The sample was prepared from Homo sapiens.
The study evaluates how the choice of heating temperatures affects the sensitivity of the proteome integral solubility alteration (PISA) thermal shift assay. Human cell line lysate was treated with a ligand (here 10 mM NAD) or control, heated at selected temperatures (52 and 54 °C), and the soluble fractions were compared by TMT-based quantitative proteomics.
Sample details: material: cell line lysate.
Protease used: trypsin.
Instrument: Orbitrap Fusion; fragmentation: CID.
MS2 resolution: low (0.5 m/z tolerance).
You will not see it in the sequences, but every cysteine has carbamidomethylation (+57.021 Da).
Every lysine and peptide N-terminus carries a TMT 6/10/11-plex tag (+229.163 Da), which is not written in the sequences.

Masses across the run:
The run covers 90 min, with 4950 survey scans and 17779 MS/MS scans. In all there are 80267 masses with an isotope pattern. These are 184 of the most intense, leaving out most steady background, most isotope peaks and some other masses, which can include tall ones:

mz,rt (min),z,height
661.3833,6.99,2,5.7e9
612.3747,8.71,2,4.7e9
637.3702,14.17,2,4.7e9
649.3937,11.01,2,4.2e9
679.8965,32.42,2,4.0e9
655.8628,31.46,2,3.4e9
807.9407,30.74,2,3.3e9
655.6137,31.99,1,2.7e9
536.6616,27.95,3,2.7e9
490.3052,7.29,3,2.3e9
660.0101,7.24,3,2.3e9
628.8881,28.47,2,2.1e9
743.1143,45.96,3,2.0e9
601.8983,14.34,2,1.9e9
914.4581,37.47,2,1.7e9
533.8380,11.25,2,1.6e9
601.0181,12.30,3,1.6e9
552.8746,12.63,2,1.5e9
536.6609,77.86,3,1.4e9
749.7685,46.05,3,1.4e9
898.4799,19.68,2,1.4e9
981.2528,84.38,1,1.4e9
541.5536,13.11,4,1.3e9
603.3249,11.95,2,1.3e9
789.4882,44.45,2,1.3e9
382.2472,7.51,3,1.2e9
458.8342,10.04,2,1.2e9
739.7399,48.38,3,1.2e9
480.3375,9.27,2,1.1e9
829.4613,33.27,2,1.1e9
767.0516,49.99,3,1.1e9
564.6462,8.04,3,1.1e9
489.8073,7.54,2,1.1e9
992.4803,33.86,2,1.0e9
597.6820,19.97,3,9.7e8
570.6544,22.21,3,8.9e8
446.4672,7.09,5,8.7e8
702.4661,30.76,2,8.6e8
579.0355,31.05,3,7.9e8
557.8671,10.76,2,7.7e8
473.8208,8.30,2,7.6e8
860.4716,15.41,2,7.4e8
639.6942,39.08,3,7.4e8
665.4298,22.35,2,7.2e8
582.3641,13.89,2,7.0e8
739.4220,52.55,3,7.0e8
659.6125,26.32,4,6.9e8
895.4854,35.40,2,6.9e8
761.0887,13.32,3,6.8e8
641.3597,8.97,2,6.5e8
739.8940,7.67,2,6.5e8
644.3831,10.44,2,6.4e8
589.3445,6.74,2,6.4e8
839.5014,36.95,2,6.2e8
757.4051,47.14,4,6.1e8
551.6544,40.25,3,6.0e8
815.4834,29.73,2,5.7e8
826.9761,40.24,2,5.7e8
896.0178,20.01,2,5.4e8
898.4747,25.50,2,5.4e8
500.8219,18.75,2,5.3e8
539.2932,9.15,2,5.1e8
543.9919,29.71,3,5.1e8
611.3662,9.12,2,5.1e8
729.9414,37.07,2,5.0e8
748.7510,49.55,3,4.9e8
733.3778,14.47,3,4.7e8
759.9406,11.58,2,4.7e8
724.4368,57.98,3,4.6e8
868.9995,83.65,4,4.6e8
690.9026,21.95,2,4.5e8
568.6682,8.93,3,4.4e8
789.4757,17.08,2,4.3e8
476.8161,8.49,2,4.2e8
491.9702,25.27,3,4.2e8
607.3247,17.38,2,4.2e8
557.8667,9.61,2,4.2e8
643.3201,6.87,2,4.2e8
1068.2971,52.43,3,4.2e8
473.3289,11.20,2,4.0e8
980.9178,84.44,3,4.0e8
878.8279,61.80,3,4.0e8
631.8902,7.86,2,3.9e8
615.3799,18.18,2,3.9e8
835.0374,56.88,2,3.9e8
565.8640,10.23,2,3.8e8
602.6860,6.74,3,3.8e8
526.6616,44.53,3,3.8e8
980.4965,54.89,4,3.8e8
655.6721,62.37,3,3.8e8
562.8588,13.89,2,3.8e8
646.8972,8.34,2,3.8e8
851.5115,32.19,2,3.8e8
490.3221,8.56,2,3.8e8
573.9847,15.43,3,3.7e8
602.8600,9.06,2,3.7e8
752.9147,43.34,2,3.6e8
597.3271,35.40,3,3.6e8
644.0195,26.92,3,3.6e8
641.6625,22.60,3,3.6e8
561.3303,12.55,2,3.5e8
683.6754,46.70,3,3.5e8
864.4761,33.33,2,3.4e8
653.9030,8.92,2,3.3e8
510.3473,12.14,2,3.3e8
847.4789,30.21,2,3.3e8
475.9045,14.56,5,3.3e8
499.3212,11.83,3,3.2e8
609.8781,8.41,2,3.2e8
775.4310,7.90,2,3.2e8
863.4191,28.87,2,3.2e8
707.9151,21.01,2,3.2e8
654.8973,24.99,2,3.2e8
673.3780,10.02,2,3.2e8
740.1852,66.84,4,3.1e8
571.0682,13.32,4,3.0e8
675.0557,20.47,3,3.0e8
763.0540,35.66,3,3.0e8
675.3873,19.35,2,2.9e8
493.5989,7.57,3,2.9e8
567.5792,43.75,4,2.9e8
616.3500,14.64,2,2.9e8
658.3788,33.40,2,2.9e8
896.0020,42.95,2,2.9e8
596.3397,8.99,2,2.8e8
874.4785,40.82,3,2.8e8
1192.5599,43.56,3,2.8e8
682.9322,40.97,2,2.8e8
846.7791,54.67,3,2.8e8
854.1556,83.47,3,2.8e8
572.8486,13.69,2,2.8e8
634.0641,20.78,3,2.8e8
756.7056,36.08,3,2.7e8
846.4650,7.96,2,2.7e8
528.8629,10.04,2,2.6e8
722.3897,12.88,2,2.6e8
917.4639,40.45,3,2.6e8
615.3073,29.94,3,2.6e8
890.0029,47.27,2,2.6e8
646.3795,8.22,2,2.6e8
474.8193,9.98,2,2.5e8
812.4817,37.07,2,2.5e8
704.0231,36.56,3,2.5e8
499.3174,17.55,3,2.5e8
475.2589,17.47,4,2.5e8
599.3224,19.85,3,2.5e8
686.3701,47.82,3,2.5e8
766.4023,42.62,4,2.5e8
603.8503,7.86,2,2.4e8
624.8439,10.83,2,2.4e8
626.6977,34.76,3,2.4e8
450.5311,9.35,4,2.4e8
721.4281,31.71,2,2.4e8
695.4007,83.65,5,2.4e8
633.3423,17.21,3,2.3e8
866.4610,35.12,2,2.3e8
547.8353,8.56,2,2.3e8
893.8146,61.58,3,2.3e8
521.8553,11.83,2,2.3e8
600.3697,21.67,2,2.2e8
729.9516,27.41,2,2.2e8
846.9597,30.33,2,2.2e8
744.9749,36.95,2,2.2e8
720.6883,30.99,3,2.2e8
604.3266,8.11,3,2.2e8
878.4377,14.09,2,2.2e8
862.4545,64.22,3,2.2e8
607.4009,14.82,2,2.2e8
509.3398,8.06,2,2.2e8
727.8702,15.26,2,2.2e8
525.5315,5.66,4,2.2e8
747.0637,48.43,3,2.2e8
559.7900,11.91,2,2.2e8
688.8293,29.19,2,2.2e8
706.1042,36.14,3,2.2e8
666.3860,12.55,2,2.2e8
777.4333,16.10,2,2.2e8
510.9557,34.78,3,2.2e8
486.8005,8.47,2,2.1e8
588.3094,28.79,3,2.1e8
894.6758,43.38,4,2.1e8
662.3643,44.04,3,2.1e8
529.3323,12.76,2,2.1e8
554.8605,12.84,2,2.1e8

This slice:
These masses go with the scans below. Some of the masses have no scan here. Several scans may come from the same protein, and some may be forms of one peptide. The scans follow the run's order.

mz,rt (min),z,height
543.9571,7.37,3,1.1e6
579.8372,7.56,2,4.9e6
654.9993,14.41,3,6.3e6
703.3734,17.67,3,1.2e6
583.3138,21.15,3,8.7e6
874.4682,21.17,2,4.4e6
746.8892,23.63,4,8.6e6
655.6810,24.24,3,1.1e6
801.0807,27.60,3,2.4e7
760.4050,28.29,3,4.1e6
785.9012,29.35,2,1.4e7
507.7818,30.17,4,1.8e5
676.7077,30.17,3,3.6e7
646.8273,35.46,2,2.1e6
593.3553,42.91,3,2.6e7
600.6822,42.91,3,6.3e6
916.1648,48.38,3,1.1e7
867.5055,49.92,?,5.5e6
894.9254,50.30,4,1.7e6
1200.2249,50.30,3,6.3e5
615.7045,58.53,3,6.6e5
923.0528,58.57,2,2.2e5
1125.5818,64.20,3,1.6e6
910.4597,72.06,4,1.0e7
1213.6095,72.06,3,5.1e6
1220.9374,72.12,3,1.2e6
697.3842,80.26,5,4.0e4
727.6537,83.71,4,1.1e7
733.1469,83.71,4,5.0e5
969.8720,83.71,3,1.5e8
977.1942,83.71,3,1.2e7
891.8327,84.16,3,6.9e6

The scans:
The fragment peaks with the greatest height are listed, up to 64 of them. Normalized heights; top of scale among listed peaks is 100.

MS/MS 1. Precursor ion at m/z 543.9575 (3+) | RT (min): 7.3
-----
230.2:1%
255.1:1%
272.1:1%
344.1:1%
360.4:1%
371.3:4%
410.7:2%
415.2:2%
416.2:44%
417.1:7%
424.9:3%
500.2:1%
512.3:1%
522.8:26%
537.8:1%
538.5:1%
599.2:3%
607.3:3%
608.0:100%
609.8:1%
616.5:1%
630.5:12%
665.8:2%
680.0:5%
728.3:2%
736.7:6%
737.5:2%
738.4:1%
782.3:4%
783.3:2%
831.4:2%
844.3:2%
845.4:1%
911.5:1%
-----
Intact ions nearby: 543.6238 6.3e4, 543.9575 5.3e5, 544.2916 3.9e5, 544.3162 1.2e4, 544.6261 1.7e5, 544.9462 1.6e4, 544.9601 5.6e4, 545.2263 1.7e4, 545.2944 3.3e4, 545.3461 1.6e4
Best candidate: ADFREPNAEVPR [0.99]
Fragment matches:
ion	m/z
y3+	371.3
b2+	416.2
b2+ M+1	417.1
b5++	424.9
y10++	608.0
b9++	630.5
y11++	665.8
b10++	680.0
y7+	782.3
y7+ M+1	783.3
b5-NH3+	831.4

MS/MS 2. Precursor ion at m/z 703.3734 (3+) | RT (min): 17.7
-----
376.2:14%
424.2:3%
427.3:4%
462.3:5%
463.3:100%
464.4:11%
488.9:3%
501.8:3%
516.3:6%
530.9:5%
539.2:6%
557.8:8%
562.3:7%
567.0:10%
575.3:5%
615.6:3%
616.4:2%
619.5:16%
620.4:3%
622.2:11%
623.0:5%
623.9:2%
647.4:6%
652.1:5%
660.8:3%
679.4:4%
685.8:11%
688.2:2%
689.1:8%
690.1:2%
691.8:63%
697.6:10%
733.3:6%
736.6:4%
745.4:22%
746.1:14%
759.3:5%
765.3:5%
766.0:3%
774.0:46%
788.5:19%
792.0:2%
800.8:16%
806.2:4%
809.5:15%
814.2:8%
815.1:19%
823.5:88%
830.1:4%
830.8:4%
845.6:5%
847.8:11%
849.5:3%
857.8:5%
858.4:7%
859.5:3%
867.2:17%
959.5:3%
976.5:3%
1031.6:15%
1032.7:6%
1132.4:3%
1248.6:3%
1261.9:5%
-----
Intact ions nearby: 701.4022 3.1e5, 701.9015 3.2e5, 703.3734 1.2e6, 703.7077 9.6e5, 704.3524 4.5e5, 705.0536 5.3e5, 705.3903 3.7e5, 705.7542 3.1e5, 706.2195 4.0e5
Best candidate: MTLNVGGETENNGVSK [0.99]
Fragment matches:
ion	m/z
y1+	376.2
b2+	462.3
y2+	463.3
y2+ M+1	464.4
b8++	516.3
y8++	539.2
y3+	562.3
b9++	567.0
b3+	575.3
y4+	619.5
y4+ M+1	620.4
b10-H2O++	622.2
y11++	660.8
prec-H2O+++	697.6
b12++	745.4
b13++	774.0
b5+	788.5
b14++	823.5
b6+	845.6
y6+	847.8
b15++	867.2
y7-NH3+	959.5
y7+	976.5
b8+	1031.6
b8+ M+1	1032.7

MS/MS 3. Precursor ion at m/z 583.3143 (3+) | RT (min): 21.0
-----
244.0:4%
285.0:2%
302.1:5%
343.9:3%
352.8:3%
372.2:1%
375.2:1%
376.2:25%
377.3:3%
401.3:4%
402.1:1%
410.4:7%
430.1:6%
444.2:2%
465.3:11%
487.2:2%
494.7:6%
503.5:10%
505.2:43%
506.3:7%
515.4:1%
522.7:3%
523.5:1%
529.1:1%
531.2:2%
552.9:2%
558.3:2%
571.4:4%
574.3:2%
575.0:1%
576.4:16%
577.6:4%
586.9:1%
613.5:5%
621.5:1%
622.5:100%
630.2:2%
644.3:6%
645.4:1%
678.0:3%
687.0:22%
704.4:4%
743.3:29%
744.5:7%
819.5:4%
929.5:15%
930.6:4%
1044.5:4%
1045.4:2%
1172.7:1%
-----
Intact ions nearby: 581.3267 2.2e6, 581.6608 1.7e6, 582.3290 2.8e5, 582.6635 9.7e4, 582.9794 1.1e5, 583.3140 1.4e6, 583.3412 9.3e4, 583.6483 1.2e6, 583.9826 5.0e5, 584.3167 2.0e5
Best candidate: GDIEVWDQAEK [0.99]
Fragment matches:
ion	m/z
y4++	352.8
y1+	376.2
y1+ M+1	377.3
y5-H2O++	401.3
y5++	410.4
b6++	465.3
y6++	503.5
y2+	505.2
y2+ M+1	506.3
b7++	522.7
y3-H2O+	558.3
y3+	576.4
y3+ M+1	577.6
b9-H2O++	613.5
b9++	622.5
b4+	644.3
b4+ M+1	645.4
b10++	687.0
y4+	704.4
b5+	743.3
b5+ M+1	744.5
y5+	819.5
b6+	929.5
b6+ M+1	930.6
b7+	1044.5
b7+ M+1	1045.4

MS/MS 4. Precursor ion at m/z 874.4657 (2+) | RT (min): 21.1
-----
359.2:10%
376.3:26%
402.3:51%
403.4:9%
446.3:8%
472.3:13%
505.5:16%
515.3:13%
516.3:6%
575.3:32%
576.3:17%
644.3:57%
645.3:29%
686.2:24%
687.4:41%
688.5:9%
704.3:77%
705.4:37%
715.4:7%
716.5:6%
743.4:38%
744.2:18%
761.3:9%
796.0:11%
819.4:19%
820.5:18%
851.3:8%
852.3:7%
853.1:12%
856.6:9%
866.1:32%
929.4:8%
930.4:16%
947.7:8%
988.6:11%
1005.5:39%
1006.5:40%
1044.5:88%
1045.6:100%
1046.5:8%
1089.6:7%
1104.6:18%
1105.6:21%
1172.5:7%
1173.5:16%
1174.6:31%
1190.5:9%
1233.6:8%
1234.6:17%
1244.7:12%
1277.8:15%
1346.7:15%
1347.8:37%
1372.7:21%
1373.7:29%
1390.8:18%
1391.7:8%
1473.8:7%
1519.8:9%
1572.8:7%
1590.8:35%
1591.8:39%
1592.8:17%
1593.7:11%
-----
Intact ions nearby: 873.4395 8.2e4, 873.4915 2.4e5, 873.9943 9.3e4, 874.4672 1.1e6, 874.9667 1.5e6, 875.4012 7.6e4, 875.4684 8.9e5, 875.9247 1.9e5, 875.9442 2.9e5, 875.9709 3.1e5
The same neutral mass as scan 3, at another charge and at about the same time. Shared peaks include scan 3's b4+, b5+, b6+, b7+, y1+, y2+, y4+ and y5+.
Best candidate: GDIEVWDQAEK [0.99]
Fragment matches:
ion	m/z
y1-NH3+	359.2
y1+	376.3
b2+	402.3
b2+ M+1	403.4
y2+	505.5
b3+	515.3
b4+	644.3
b4+ M+1	645.3
y4-NH3+	687.4
y4-NH3+ M+1	688.5
y4+	704.3
y4+ M+1	705.4
a5+	715.4
b5+	743.4
b5+ M+1	744.2
y5+	819.4
b6+	929.4
y6-NH3+	988.6
y6+	1005.5
b7+	1044.5
y7+	1104.6
b8+	1172.5
y8+	1233.6
y9+	1346.7
b10+	1372.7

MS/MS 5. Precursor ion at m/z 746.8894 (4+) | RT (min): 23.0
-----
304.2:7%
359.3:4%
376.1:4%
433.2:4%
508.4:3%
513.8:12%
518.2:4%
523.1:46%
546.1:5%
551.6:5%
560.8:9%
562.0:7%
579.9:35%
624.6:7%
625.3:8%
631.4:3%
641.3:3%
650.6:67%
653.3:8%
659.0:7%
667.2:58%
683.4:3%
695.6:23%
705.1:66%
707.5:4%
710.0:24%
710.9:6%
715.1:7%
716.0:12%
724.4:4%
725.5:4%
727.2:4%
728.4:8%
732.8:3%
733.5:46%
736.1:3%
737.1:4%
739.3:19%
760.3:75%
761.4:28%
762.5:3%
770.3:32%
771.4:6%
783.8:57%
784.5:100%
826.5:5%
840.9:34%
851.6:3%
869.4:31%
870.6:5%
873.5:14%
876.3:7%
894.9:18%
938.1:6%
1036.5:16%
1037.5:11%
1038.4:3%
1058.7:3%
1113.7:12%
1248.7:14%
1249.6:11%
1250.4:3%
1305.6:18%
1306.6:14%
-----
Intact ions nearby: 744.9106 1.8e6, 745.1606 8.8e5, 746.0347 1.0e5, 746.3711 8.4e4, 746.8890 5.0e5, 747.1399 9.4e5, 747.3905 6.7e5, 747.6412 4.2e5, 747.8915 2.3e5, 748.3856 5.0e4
Best candidate: EPNAEVPRPIPHIGPDYIPTEEER [0.99]
Fragment matches:
ion	m/z
y2+	304.2
b1+	359.3
y3+	433.2
b12+++	523.1
b13+++	560.8
b14+++	579.9
y10++	625.3
b4+	641.3
b16+++	650.6
y11++	653.3
b10++	667.2
b17+++	705.1
y12++	710.0
y19+++	739.3
y6+	760.3
y6+ M+1	761.4
b5+	770.3
b5+ M+1	771.4
b12++	783.8
b13++	840.9
b6+ or b14++	869.4
y7+	873.5
y8+	1036.5
y8+ M+1	1037.5
y18++	1058.7
y10+	1248.7
y10+ M+1	1249.6
y11+	1305.6
y11+ M+1	1306.6

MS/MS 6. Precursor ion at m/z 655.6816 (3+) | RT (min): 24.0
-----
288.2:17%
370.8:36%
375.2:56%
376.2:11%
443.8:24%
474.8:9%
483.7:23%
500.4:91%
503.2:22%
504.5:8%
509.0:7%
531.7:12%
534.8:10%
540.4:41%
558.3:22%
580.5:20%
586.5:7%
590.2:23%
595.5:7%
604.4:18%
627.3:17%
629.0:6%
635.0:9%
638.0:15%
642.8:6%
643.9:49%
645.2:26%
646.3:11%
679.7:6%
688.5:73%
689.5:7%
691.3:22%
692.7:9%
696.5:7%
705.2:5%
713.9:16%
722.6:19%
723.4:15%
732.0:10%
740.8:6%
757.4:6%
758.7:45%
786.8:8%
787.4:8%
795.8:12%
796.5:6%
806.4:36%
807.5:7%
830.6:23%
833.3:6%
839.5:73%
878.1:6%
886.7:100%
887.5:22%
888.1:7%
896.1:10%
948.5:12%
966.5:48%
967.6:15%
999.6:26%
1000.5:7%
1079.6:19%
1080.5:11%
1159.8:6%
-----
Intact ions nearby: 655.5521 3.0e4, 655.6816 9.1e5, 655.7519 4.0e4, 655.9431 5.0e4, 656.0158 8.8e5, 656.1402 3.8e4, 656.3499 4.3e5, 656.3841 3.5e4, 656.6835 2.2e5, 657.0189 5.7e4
Best candidate: NTLSIQLCDTSQSLR [0.99]
Fragment matches:
ion	m/z
y2+	288.2
y3+	375.2
y3+ M+1	376.2
y8-H2O++	474.8
y8++	483.7
b7++	500.4
y4+	503.2
y9++	540.4
b3+	558.3
b8++	580.5
y5+	590.2
y10++	604.4
b4-H2O+	627.3
b9-H2O++	629.0
b9++	638.0
b4+	645.2
b4+ M+1	646.3
b10++	688.5
y6+	691.3
b11++	732.0
b5+	758.7
b12++	795.8
y7+	806.4
y7+ M+1	807.5
b13-H2O++	830.6
b13++	839.5
b6+	886.7
b6+ M+1	887.5
b14++	896.1
y8+	966.5
y8+ M+1	967.6
b7+	999.6
b7+ M+1	1000.5
y9+	1079.6
y9+ M+1	1080.5
b8+	1159.8

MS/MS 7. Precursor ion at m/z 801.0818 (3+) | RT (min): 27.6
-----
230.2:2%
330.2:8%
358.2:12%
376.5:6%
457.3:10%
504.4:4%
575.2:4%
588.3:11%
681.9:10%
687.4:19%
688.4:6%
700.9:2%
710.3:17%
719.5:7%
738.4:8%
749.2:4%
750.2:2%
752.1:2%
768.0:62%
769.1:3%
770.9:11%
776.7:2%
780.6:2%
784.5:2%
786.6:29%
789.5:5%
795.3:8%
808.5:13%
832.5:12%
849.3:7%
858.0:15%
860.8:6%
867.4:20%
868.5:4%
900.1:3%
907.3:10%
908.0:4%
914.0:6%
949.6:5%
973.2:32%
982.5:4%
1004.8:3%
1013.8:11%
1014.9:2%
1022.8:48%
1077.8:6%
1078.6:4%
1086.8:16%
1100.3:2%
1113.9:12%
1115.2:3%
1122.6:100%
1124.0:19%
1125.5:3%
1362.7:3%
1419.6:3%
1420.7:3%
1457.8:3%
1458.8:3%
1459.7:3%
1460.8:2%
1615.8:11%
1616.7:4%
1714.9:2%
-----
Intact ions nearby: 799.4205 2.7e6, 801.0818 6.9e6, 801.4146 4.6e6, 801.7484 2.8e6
Best candidate: QVMVVPVGPTCDEYAQK plus a sodium ion in place of a proton (+21.982 Da), site not determined [0.90]
Fragment matches:
ion	m/z
a1+	330.2
b1+	358.2
b2+	457.3
y2+	504.4
y3+	575.2
b3+	588.3
y9++	681.9
b4+	687.4
b4+ M+1	688.4
y10++	710.3
y4+	738.4
b12++	768.0
b5+	786.6
y12++	808.5
b13++	832.5
y13++	858.0
y5+	867.4
y5+ M+1	868.5
y14++	907.3
b14++	914.0
b15++	949.6
y15++	973.2
b7+	982.5
b16++ or y16-H2O++	1013.8
y16++	1022.8
y9+	1362.7
y10+	1419.6
y10+ M+1	1420.7
y12+	1615.8
y12+ M+1	1616.7
y13+	1714.9

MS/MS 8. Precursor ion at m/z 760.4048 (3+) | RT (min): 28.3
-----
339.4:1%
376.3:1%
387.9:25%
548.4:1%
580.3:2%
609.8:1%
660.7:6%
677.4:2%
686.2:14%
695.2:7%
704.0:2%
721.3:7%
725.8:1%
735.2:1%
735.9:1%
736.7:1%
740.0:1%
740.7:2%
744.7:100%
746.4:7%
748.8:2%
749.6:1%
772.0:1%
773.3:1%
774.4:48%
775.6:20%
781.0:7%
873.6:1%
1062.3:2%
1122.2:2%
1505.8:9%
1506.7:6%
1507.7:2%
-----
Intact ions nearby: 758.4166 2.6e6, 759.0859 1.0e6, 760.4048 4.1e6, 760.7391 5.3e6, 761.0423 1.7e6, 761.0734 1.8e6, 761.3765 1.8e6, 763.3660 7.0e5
Best candidate: SLAGPSSEMETSVPPGFK [0.90]
Fragment matches:
ion	m/z
y1+	376.3
y5++	387.9
b11++	660.7
y4+	677.4
b13-H2O++	744.7
y5+	774.4
y5+ M+1	775.6
b13+	1505.8
b13+ M+1	1506.7

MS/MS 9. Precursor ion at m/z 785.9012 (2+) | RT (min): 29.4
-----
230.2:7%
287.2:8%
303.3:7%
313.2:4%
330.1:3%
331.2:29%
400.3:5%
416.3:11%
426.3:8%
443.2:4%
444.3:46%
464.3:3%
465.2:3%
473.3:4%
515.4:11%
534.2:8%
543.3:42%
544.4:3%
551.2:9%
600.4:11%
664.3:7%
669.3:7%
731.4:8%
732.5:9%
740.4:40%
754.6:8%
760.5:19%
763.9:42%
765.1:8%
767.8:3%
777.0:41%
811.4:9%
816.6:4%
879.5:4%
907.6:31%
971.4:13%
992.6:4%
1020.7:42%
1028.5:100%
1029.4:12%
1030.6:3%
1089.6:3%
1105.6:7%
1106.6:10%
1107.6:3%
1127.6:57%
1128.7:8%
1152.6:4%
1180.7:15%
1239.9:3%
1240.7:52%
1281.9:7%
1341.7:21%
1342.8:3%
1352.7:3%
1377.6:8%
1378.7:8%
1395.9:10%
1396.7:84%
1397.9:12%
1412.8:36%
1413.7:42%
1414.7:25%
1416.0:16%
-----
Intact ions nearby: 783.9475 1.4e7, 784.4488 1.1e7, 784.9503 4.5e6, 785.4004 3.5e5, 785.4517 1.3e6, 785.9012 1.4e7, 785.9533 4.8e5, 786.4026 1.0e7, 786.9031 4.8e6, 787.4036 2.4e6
Best candidate: TLVGCFLCTDR [0.99]
Fragment matches:
ion	m/z
a1+	303.3
b1+	331.2
a2+	416.3
b2-H2O+	426.3
b2+	444.3
a3+	515.4
y4-NH3+	534.2
b3+	543.3
b3+ M+1	544.4
y4+	551.2
b4+	600.4
y5+	664.3
a5+	732.5
b5+	760.5
prec-H2O++	777.0
y6+	811.4
a6+	879.5
b6+	907.6
y7+	971.4
a7+	992.6
b7+	1020.7
y8+	1028.5
y8+ M+1	1029.4
y9+	1127.6
y9+ M+1	1128.7
a8+	1152.6
b8+	1180.7
y10+	1240.7
b9+	1281.9
b10+	1396.7
b10+ M+1	1397.9

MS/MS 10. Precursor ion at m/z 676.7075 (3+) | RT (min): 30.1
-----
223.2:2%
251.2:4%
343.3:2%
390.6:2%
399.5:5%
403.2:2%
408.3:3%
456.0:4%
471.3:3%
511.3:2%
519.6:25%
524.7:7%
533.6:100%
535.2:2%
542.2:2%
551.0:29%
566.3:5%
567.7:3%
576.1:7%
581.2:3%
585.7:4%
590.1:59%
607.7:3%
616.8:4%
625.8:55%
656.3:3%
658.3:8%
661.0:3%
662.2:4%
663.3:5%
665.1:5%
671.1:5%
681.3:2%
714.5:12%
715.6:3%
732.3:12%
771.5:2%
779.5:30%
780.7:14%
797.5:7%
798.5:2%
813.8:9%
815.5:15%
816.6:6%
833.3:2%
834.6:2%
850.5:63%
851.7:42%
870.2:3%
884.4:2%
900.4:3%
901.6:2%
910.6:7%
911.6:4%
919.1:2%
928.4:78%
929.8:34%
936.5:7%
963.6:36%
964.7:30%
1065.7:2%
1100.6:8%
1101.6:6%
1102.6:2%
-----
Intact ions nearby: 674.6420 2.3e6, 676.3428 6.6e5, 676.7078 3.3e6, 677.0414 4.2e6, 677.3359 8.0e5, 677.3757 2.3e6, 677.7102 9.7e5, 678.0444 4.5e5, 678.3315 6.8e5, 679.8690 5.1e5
Best candidate: LQNETLHLAVNYIDR [0.99]
Fragment matches:
ion	m/z
b1+	343.3
y3+	403.2
b2+	471.3
b7++	533.6
y9++	551.0
y4+	566.3
b8++	590.1
b9++	625.8
b4+	714.5
b4+ M+1	715.6
b11++	732.3
y6+ or y13++	779.5
b5-H2O+	797.5
b12++	813.8
b5+	815.5
b5+ M+1	816.6
y7+	850.5
y7+ M+1	851.7
b13++	870.2
b6-H2O+	910.6
b6-H2O+ M+1	911.6
y8+	963.6
b7+	1065.7
y9+	1100.6
y9+ M+1	1101.6

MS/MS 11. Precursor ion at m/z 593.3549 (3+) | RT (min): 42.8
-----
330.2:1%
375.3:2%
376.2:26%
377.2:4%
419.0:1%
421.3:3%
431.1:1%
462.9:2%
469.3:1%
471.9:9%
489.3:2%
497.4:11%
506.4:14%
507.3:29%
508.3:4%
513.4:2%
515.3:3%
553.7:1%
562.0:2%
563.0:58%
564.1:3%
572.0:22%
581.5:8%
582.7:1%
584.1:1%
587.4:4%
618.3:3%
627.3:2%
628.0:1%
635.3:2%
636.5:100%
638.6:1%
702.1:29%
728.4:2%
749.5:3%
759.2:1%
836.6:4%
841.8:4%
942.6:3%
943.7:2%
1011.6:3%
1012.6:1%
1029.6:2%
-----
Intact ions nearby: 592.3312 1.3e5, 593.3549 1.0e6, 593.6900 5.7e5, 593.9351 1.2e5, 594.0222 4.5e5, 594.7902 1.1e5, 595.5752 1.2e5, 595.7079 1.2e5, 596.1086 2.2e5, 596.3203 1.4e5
Best candidate: VALSQLTSLEMK [0.99]
Fragment matches:
ion	m/z
y1+	376.2
y1+ M+1	377.2
b6++	421.3
b7-H2O++	462.9
b7++	471.9
b8-H2O++	506.4
y2+	507.3
y2+ M+1	508.3
b3+	513.4
b8++	515.3
b9-H2O++	563.0
b9++	572.0
b10++ or y3+	636.5
b11++	702.1
b5+	728.4
y4+	749.5
y5+	836.6
b7+	942.6
b7+ M+1	943.7
b8-H2O+	1011.6
b8-H2O+ M+1	1012.6
b8+	1029.6

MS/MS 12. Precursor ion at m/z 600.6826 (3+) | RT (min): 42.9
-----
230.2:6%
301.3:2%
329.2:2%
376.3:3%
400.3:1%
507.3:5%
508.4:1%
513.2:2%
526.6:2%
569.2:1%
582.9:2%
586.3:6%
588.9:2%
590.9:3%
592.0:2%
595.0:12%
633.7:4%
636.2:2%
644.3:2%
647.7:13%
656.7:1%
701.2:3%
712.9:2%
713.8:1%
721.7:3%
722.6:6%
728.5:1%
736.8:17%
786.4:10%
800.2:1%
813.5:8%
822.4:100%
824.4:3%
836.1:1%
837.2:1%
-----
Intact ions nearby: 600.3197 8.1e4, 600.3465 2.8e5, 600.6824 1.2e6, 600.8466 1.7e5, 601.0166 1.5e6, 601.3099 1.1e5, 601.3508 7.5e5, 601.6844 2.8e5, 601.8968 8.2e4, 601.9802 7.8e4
Compared with scan 11, this peptide measures about 21.98 Da heavier. Shared peaks include that scan's b3+, y1+ and y2+. Moved by the same mass, divided by the ion's charge: scan 11's b11++ to 712.9.
Best candidate: VALSQLTSLEMK + a sodium ion in place of a proton (+21.982 Da) (site open) [0.90]
Fragment matches:
ion	m/z
b1+	329.2
y1+	376.3
y2+	507.3
y2+ M+1	508.4
b3+	513.2
prec-H2O+++	595.0
b10++	647.7
y10++	701.2
b11++	712.9
y11++	736.8
a6+	813.5
b6-NH3+	824.4

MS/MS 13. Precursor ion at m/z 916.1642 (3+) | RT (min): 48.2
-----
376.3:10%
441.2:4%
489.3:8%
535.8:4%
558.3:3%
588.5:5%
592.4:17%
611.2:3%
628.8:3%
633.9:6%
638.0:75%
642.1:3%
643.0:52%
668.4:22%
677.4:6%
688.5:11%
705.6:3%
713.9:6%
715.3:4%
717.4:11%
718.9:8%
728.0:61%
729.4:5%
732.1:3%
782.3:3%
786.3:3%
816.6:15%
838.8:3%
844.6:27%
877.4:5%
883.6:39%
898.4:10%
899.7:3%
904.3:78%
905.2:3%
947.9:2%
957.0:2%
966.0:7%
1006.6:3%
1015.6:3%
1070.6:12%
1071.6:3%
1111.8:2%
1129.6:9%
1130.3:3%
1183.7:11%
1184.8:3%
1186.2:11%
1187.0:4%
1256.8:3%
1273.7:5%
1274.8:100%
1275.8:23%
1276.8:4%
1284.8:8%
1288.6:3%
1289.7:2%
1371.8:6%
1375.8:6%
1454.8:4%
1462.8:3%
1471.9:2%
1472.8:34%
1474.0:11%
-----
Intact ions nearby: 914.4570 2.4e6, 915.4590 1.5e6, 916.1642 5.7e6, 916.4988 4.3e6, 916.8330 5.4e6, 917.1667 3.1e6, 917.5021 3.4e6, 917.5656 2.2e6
Best candidate: VEEQEPELTSTPN(+0.98)FVVEVIK [0.90]
Fragment matches:
ion	m/z
y1+	376.3
y2+	489.3
y3+	588.5
b8++	592.4
y9++	638.0
b9++	643.0
b10-H2O++	677.4
y10++	688.5
b4+	715.3
y4+	717.4
b11-H2O++	728.0
y11++	732.1
y5+	816.6
b5+	844.6
b15-H2O++	957.0
b15++	966.0
b16-H2O++	1006.6
b16++	1015.6
b7+	1070.6
b7+ M+1	1071.6
b18++	1129.6
b8+	1183.7
b8+ M+1	1184.8
b19++	1186.2
y9+	1274.8
y9+ M+1	1275.8
b9+	1284.8
b10+	1371.8
y10+	1375.8
b11-H2O+	1454.8
y11+	1462.8
b11+	1472.8
b11+ M+1	1474.0

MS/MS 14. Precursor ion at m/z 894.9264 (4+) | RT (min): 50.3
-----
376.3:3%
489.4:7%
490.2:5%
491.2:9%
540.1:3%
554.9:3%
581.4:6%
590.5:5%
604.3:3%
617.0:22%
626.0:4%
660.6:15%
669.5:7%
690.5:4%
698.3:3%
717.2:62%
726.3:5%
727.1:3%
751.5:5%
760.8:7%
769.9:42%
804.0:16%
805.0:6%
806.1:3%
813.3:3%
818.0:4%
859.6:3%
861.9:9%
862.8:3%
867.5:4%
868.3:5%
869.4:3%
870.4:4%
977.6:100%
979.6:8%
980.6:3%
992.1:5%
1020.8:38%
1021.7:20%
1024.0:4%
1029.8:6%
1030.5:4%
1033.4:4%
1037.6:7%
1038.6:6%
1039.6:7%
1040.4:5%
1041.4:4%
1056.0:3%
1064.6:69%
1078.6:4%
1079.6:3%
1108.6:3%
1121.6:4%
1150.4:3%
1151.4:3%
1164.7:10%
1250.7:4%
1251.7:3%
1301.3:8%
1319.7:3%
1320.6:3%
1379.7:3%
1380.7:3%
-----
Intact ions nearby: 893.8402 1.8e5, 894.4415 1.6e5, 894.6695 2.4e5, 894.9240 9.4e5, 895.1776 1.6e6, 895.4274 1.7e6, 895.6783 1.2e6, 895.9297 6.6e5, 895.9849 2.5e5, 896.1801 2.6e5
Best candidate: DSMTVSEVTASISSPSEEDASEMPEFLDK [0.90]
Fragment matches:
ion	m/z
y2+	491.2
y3+	604.3
b10-H2O++	617.0
b11-H2O++	660.6
y4+	751.5
b13++	769.9
b14-H2O++	804.0
b15++	861.9
y6+	977.6
b7+	979.6
b7+ M+1	980.6
y16++	1020.8
b8+	1078.6
b8+ M+1	1079.6
y7+	1108.6
b10+	1250.7
b10+ M+1	1251.7
b11-H2O+	1319.7
b11-H2O+ M+1	1320.6

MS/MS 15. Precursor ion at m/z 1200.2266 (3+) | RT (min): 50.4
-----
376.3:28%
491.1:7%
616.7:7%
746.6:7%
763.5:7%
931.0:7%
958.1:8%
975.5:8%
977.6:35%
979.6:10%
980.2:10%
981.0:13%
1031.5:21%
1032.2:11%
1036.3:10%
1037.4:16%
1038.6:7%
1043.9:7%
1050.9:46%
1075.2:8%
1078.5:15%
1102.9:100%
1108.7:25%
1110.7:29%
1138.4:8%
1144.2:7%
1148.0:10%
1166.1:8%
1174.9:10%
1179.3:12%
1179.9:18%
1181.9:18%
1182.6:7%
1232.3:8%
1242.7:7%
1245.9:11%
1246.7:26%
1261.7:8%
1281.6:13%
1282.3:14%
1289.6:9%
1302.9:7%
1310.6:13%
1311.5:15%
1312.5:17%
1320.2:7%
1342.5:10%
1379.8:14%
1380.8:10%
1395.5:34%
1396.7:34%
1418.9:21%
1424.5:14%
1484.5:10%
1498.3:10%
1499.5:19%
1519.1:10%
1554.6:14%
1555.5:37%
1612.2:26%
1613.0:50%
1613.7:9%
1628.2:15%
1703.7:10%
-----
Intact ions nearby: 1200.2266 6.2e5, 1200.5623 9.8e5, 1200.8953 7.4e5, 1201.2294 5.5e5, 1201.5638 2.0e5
Against scan 14, this peptide measures about 21.98 Da heavier. The peaks in common include scan 14's b7+, b8+, y2+, y6+ and y7+. Moved by the same mass, divided by the ion's charge: that scan's y16++ to 1031.5.
Best candidate: DSMTVSEVTASISSPSEEDASEMPEFLDK + a sodium ion in place of a proton (+21.982 Da) (site open) [0.90]
Fragment matches:
ion	m/z
y1+	376.3
y2+	491.1
b5+	763.5
y6+	977.6
b7+	979.6
y16++	1031.5
y17++	1075.2
b8+	1078.5
b19++	1102.9
y7+	1108.7
b20++	1138.4
y19-H2O++	1166.1
y19++	1174.9
b21++	1181.9
b22++	1245.9
y22++	1310.6
b23++	1311.5
y10+	1395.5
y10+ M+1	1396.7
y24++	1418.9
b25++	1424.5
b26++	1498.3
y26++	1519.1
b27++	1554.6
b28++	1612.2
y28++	1628.2

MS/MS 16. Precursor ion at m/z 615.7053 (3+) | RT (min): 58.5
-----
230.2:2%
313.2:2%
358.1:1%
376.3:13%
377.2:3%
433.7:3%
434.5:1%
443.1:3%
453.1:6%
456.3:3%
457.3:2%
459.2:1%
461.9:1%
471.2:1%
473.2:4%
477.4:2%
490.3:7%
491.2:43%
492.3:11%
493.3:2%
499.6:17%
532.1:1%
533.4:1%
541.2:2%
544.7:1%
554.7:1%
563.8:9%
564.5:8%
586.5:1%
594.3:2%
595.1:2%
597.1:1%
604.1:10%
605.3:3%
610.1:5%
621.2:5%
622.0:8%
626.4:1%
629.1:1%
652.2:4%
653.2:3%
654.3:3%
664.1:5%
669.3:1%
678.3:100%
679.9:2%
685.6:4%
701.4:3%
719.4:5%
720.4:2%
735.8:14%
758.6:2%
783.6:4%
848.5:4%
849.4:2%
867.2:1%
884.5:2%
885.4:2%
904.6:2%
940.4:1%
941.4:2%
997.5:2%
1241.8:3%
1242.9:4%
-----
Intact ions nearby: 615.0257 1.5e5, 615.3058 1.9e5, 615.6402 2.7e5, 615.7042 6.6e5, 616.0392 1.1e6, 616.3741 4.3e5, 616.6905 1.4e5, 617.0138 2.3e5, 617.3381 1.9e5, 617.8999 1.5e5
Best candidate: IVVLETLEDIDK [0.99]
Fragment matches:
ion	m/z
y1+	376.3
y1+ M+1	377.2
y2+	491.2
y2+ M+1	492.3
b7++	499.6
b8++	563.8
y3+	604.1
y3+ M+1	605.3
b10++	678.3
y4-H2O+	701.4
y4+	719.4
y4+ M+1	720.4
b11++	735.8
b5+	783.6
y5+	848.5
y5+ M+1	849.4
b6+	884.5
b9+	1241.8

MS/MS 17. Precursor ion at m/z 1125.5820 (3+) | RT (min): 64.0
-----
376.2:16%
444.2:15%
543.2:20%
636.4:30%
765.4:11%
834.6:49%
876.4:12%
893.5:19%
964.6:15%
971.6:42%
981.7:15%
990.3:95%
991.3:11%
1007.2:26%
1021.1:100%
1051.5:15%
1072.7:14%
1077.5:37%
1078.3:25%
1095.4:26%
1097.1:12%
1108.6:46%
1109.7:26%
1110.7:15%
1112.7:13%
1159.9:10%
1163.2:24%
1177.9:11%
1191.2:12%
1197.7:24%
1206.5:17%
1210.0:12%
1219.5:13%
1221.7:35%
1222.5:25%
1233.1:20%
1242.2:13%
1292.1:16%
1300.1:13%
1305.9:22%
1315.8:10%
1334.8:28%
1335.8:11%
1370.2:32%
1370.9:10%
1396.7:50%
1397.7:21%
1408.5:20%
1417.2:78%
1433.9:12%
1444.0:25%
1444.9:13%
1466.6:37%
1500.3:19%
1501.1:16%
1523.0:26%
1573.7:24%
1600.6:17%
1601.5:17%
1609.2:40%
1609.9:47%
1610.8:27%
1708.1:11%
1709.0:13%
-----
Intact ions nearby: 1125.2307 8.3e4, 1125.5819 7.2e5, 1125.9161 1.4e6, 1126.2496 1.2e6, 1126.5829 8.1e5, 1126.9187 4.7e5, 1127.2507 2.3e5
Relative to scan 9, this peptide measures about 1803.94 Da heavier. Shared peaks include scan 9's b2+, b3+ and b10+.
Best candidate: TLVGCFLCTDRDCNVILGSAQEFLK [0.99]
Fragment matches:
ion	m/z
y1+	376.2
b2+	444.2
b3+	543.2
y3+	636.4
y4+	765.4
b12++	834.6
y5-NH3+	876.4
y5+	893.5
y6+	964.6
b14++	971.6
y15++	990.3
b15++	1021.1
y7+	1051.5
b16++	1077.5
y8+	1108.6
y8+ M+1	1109.7
y18++	1177.9
b19++	1206.5
y9+	1221.7
y9+ M+1	1222.5
b20-NH3++ or b20-H2O++	1233.1
b21++	1305.9
y10+	1334.8
y10+ M+1	1335.8
b22++	1370.2
b10+	1396.7
b10+ M+1	1397.7
y22++	1417.2
y11+	1433.9
b23++	1444.0
y23++	1466.6
b24++	1500.3
y24++	1523.0

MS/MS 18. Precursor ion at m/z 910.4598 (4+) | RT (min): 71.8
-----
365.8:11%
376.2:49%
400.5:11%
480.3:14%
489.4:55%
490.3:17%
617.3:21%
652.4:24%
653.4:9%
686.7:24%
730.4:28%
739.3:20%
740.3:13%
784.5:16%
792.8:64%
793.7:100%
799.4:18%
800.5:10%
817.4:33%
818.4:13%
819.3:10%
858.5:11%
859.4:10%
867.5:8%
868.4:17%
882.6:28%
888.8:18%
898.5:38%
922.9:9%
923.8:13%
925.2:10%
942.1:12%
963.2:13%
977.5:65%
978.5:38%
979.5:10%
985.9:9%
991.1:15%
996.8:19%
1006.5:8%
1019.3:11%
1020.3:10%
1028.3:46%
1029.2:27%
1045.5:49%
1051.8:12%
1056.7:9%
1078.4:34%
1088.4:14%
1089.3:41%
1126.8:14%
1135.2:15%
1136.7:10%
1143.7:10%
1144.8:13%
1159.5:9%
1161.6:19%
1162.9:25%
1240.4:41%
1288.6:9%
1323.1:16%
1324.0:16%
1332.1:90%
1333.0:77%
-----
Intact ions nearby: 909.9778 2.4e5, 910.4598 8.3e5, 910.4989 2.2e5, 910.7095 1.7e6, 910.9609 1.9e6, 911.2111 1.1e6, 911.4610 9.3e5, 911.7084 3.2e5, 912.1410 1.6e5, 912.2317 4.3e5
Best candidate: SADNLSCPSPLNVMEPVTELMQEQSYLK [0.90]
Fragment matches:
ion	m/z
y1+	376.2
y2+	489.4
y2+ M+1	490.3
b4+	617.3
y3+	652.4
y3+ M+1	653.4
b5+	730.4
y4+	739.3
y4+ M+1	740.3
b6-H2O+	799.4
b6-H2O+ M+1	800.5
b6+	817.4
b6+ M+1	818.4
b14++	858.5
y5+	867.5
b15++	922.9
b7+	977.5
b7+ M+1	978.5
y15++	1028.3
b9+	1161.6
y21++	1332.1

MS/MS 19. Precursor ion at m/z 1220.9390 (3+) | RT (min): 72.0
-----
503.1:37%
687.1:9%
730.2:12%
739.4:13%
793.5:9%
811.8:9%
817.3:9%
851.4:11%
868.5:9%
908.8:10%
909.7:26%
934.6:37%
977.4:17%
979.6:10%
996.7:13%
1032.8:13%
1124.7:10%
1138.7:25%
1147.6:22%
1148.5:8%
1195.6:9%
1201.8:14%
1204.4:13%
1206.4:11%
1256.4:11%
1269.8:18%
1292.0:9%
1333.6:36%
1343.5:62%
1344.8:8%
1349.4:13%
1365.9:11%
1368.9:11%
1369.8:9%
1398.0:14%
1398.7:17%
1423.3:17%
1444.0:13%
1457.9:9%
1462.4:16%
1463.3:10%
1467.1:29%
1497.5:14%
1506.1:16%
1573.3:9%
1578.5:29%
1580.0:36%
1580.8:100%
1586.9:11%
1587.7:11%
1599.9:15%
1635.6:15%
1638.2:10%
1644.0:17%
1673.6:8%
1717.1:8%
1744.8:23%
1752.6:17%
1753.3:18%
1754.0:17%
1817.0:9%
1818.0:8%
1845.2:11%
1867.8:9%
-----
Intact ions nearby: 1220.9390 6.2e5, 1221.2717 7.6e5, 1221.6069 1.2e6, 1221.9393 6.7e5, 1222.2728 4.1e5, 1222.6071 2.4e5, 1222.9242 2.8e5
Best candidate: no confident match

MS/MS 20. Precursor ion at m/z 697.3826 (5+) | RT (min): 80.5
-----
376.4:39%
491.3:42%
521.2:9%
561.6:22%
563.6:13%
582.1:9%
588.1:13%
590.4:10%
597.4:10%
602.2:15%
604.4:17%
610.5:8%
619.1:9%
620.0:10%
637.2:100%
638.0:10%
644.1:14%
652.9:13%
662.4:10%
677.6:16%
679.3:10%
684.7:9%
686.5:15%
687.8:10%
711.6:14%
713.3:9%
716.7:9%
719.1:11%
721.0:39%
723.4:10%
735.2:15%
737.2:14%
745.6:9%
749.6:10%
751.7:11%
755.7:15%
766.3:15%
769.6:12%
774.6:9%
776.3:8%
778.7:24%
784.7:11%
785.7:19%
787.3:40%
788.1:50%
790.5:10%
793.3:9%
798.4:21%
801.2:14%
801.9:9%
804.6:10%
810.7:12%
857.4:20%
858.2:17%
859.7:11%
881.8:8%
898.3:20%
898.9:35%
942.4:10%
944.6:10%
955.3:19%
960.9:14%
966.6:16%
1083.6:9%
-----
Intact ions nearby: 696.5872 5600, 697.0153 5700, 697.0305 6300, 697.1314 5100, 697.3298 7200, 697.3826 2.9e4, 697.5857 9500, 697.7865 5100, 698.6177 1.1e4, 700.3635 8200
Best candidate: unassigned

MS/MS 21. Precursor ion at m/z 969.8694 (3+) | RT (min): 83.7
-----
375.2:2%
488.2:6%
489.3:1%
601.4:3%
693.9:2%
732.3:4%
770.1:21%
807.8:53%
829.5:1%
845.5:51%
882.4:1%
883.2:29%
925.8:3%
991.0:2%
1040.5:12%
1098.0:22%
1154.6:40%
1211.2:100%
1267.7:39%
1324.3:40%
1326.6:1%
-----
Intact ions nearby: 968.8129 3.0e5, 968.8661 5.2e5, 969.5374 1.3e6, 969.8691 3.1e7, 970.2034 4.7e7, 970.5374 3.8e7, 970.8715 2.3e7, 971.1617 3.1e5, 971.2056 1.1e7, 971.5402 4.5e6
Best candidate: IVTYPGELLLQGVHDDVDIILLQD [0.90]
Fragment matches:
ion	m/z
y3+	375.2
y4+	488.2
y4+ M+1	489.3
y5+	601.4
y7+	829.5
b16++	991.0
b17++	1040.5
b18++	1098.0
b19++	1154.6

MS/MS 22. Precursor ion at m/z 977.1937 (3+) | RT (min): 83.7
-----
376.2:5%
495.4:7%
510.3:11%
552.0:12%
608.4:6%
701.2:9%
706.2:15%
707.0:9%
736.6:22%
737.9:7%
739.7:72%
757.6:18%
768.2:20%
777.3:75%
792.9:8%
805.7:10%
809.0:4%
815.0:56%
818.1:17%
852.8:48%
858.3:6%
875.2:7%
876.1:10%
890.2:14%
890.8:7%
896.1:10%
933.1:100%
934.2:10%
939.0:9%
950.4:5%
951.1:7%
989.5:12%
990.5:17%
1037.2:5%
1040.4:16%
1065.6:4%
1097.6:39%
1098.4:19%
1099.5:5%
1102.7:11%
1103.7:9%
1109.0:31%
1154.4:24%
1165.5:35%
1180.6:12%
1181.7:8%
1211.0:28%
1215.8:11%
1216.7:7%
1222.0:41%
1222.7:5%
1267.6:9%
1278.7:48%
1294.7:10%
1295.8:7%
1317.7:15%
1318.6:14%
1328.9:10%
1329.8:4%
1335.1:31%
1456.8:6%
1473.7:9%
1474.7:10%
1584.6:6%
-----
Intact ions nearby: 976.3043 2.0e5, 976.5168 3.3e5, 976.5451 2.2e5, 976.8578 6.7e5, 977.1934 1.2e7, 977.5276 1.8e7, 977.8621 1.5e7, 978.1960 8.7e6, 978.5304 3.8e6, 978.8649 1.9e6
Compared with scan 21, this peptide measures about 21.97 Da heavier. The peaks in common include that scan's b16++, b17++, b18++ and b19++. Shifted by that mass: scan 21's y4+ to 510.3.
Best candidate: IVTYPGELLLQGVHDDVDIILLQD and a sodium ion in place of a proton (+21.982 Da), position not fixed by the fragments [0.90]
Fragment matches:
ion	m/z
b7++	495.4
y4+	510.3
b8++	552.0
b9++	608.4
b4+	706.2
b4+ M+1	707.0
y6+	736.6
b12++	757.6
y15++	858.3
b15++	933.1
y8+	950.4
b7+	989.5
b16++	990.5
b17++	1040.4
y9+	1065.6
b18++	1097.6
b8+	1102.7
b8+ M+1	1103.7
b19++	1154.4
y10+	1180.6
y10+ M+1	1181.7
b20++	1211.0
b9+	1215.8
b9+ M+1	1216.7
b21++	1267.6
y23++	1294.7
y11+	1317.7
y11+ M+1	1318.6
b10+	1328.9
b10+ M+1	1329.8
b11+	1456.8
y13+	1473.7
y13+ M+1	1474.7

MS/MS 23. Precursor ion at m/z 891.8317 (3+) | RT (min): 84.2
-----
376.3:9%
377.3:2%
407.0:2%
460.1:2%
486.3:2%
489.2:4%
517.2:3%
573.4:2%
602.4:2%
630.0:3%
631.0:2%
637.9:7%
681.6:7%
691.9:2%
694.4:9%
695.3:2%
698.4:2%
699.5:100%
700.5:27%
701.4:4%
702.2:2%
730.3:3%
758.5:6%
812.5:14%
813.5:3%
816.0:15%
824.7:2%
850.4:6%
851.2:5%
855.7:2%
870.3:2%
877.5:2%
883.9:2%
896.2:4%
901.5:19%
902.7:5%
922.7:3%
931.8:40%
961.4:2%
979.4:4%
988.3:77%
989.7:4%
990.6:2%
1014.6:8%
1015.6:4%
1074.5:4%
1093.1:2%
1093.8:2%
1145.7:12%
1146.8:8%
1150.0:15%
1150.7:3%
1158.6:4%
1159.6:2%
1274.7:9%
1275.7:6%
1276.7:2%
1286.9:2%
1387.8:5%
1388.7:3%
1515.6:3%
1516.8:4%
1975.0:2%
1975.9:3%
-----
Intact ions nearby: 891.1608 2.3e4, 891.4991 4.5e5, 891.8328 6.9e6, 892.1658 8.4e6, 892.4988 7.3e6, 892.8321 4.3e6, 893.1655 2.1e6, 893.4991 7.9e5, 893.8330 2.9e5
Best candidate: MGVLDGVLMELQDCALPLLK [0.99]
Fragment matches:
ion	m/z
y1+	376.3
y1+ M+1	377.3
b3+	517.2
b10++	637.9
b11++	694.4
y4+	699.5
b12++	758.5
y5+	812.5
y5+ M+1	813.5
b13++	816.0
b14++	896.2
b7+	901.5
b7+ M+1	902.7
b15-H2O++	922.7
b15++	931.8
b16++	988.3
b8+	1014.6
b8+ M+1	1015.6
b9+	1145.7
b9+ M+1	1146.8
b19++	1150.0
y8+	1158.6
y8+ M+1	1159.6
b10+	1274.7
b10+ M+1	1275.7
b11+	1387.8
b11+ M+1	1388.7
b16+	1975.0

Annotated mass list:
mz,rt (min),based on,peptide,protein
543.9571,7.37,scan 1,ADFREPNAEVPR,OCIAD1
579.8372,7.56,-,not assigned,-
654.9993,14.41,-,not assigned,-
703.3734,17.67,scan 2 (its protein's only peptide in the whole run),MTLNVGGETENNGVSK,KIF14 (rests on one peptide)
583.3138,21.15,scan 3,GDIEVWDQAEK,TARS1
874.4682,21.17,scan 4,GDIEVWDQAEK,TARS1
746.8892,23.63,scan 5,EPNAEVPRPIPHIGPDYIPTEEER,OCIAD1
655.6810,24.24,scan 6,NTLSIQLCDTSQSLR,GOLGB1
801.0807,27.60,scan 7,"QVMVVPVGPTCDEYAQK and a sodium ion in place of a proton (+21.982 Da), position not fixed by the fragments",TARS1
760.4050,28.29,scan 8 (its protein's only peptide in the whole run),SLAGPSSEMETSVPPGFK,NPLOC4 (rests on one peptide)
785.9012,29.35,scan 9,TLVGCFLCTDR,NAA38
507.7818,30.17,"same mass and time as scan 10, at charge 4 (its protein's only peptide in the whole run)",LQNETLHLAVNYIDR,CCNA2 (rests on one peptide)
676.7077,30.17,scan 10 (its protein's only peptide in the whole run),LQNETLHLAVNYIDR,CCNA2 (rests on one peptide)
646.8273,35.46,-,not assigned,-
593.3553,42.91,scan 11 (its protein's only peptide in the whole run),VALSQLTSLEMK,POMK (rests on one peptide)
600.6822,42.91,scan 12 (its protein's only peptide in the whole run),"VALSQLTSLEMK and a sodium ion in place of a proton (+21.982 Da), position not fixed by the fragments",POMK (rests on one peptide)
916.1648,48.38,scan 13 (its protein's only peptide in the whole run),VEEQEPELTSTPN(+0.98)FVVEVIK,C1QBP (rests on one peptide)
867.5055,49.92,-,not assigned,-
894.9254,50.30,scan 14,DSMTVSEVTASISSPSEEDASEMPEFLDK,LRBA (or a close relative)
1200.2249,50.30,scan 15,"DSMTVSEVTASISSPSEEDASEMPEFLDK, carrying a sodium ion in place of a proton (+21.982 Da) at an undetermined site",LRBA (or a close relative)
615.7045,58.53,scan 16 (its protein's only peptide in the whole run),IVVLETLEDIDK,RCN1 (rests on one peptide)
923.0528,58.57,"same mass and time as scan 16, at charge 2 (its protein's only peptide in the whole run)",IVVLETLEDIDK,RCN1 (rests on one peptide)
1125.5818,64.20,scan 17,TLVGCFLCTDRDCNVILGSAQEFLK,NAA38
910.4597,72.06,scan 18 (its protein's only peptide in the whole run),SADNLSCPSPLNVMEPVTELMQEQSYLK,ITPRID2 (rests on one peptide)
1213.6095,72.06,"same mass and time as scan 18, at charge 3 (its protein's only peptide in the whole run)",SADNLSCPSPLNVMEPVTELMQEQSYLK,ITPRID2 (rests on one peptide)
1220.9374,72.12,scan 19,not assigned,-
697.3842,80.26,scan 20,not assigned,-
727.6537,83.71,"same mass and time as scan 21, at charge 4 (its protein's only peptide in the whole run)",IVTYPGELLLQGVHDDVDIILLQD,ABRACL (rests on one peptide)
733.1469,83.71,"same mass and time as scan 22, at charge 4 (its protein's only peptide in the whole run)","IVTYPGELLLQGVHDDVDIILLQD and a sodium ion in place of a proton (+21.982 Da), position not fixed by the fragments",ABRACL (rests on one peptide)
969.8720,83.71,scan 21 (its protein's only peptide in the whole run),IVTYPGELLLQGVHDDVDIILLQD,ABRACL (rests on one peptide)
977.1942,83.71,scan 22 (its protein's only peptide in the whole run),IVTYPGELLLQGVHDDVDIILLQD with a sodium ion in place of a proton (+21.982 Da); the site is not settled,ABRACL (rests on one peptide)
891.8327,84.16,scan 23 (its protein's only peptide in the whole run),MGVLDGVLMELQDCALPLLK,MDH1 (rests on one peptide)

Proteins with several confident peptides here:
- Scans 1 and 5: 2 peptides of OCIA domain-containing protein 1 (OCIAD1, Q9NX40). These scans cover residues 5-32 of its 245 residues.
- Scans 3, 4 and 7: 2 peptides of Threonine--tRNA ligase 1, cytoplasmic (TARS1, P26639). These scans cover residues 507-517 and 620-636 of its 723 residues.
- Scans 9 and 17: 2 peptides of N-alpha-acetyltransferase 38, NatC auxiliary subunit (NAA38, Q9BRA0). These scans cover residues 62-86 of its 125 residues.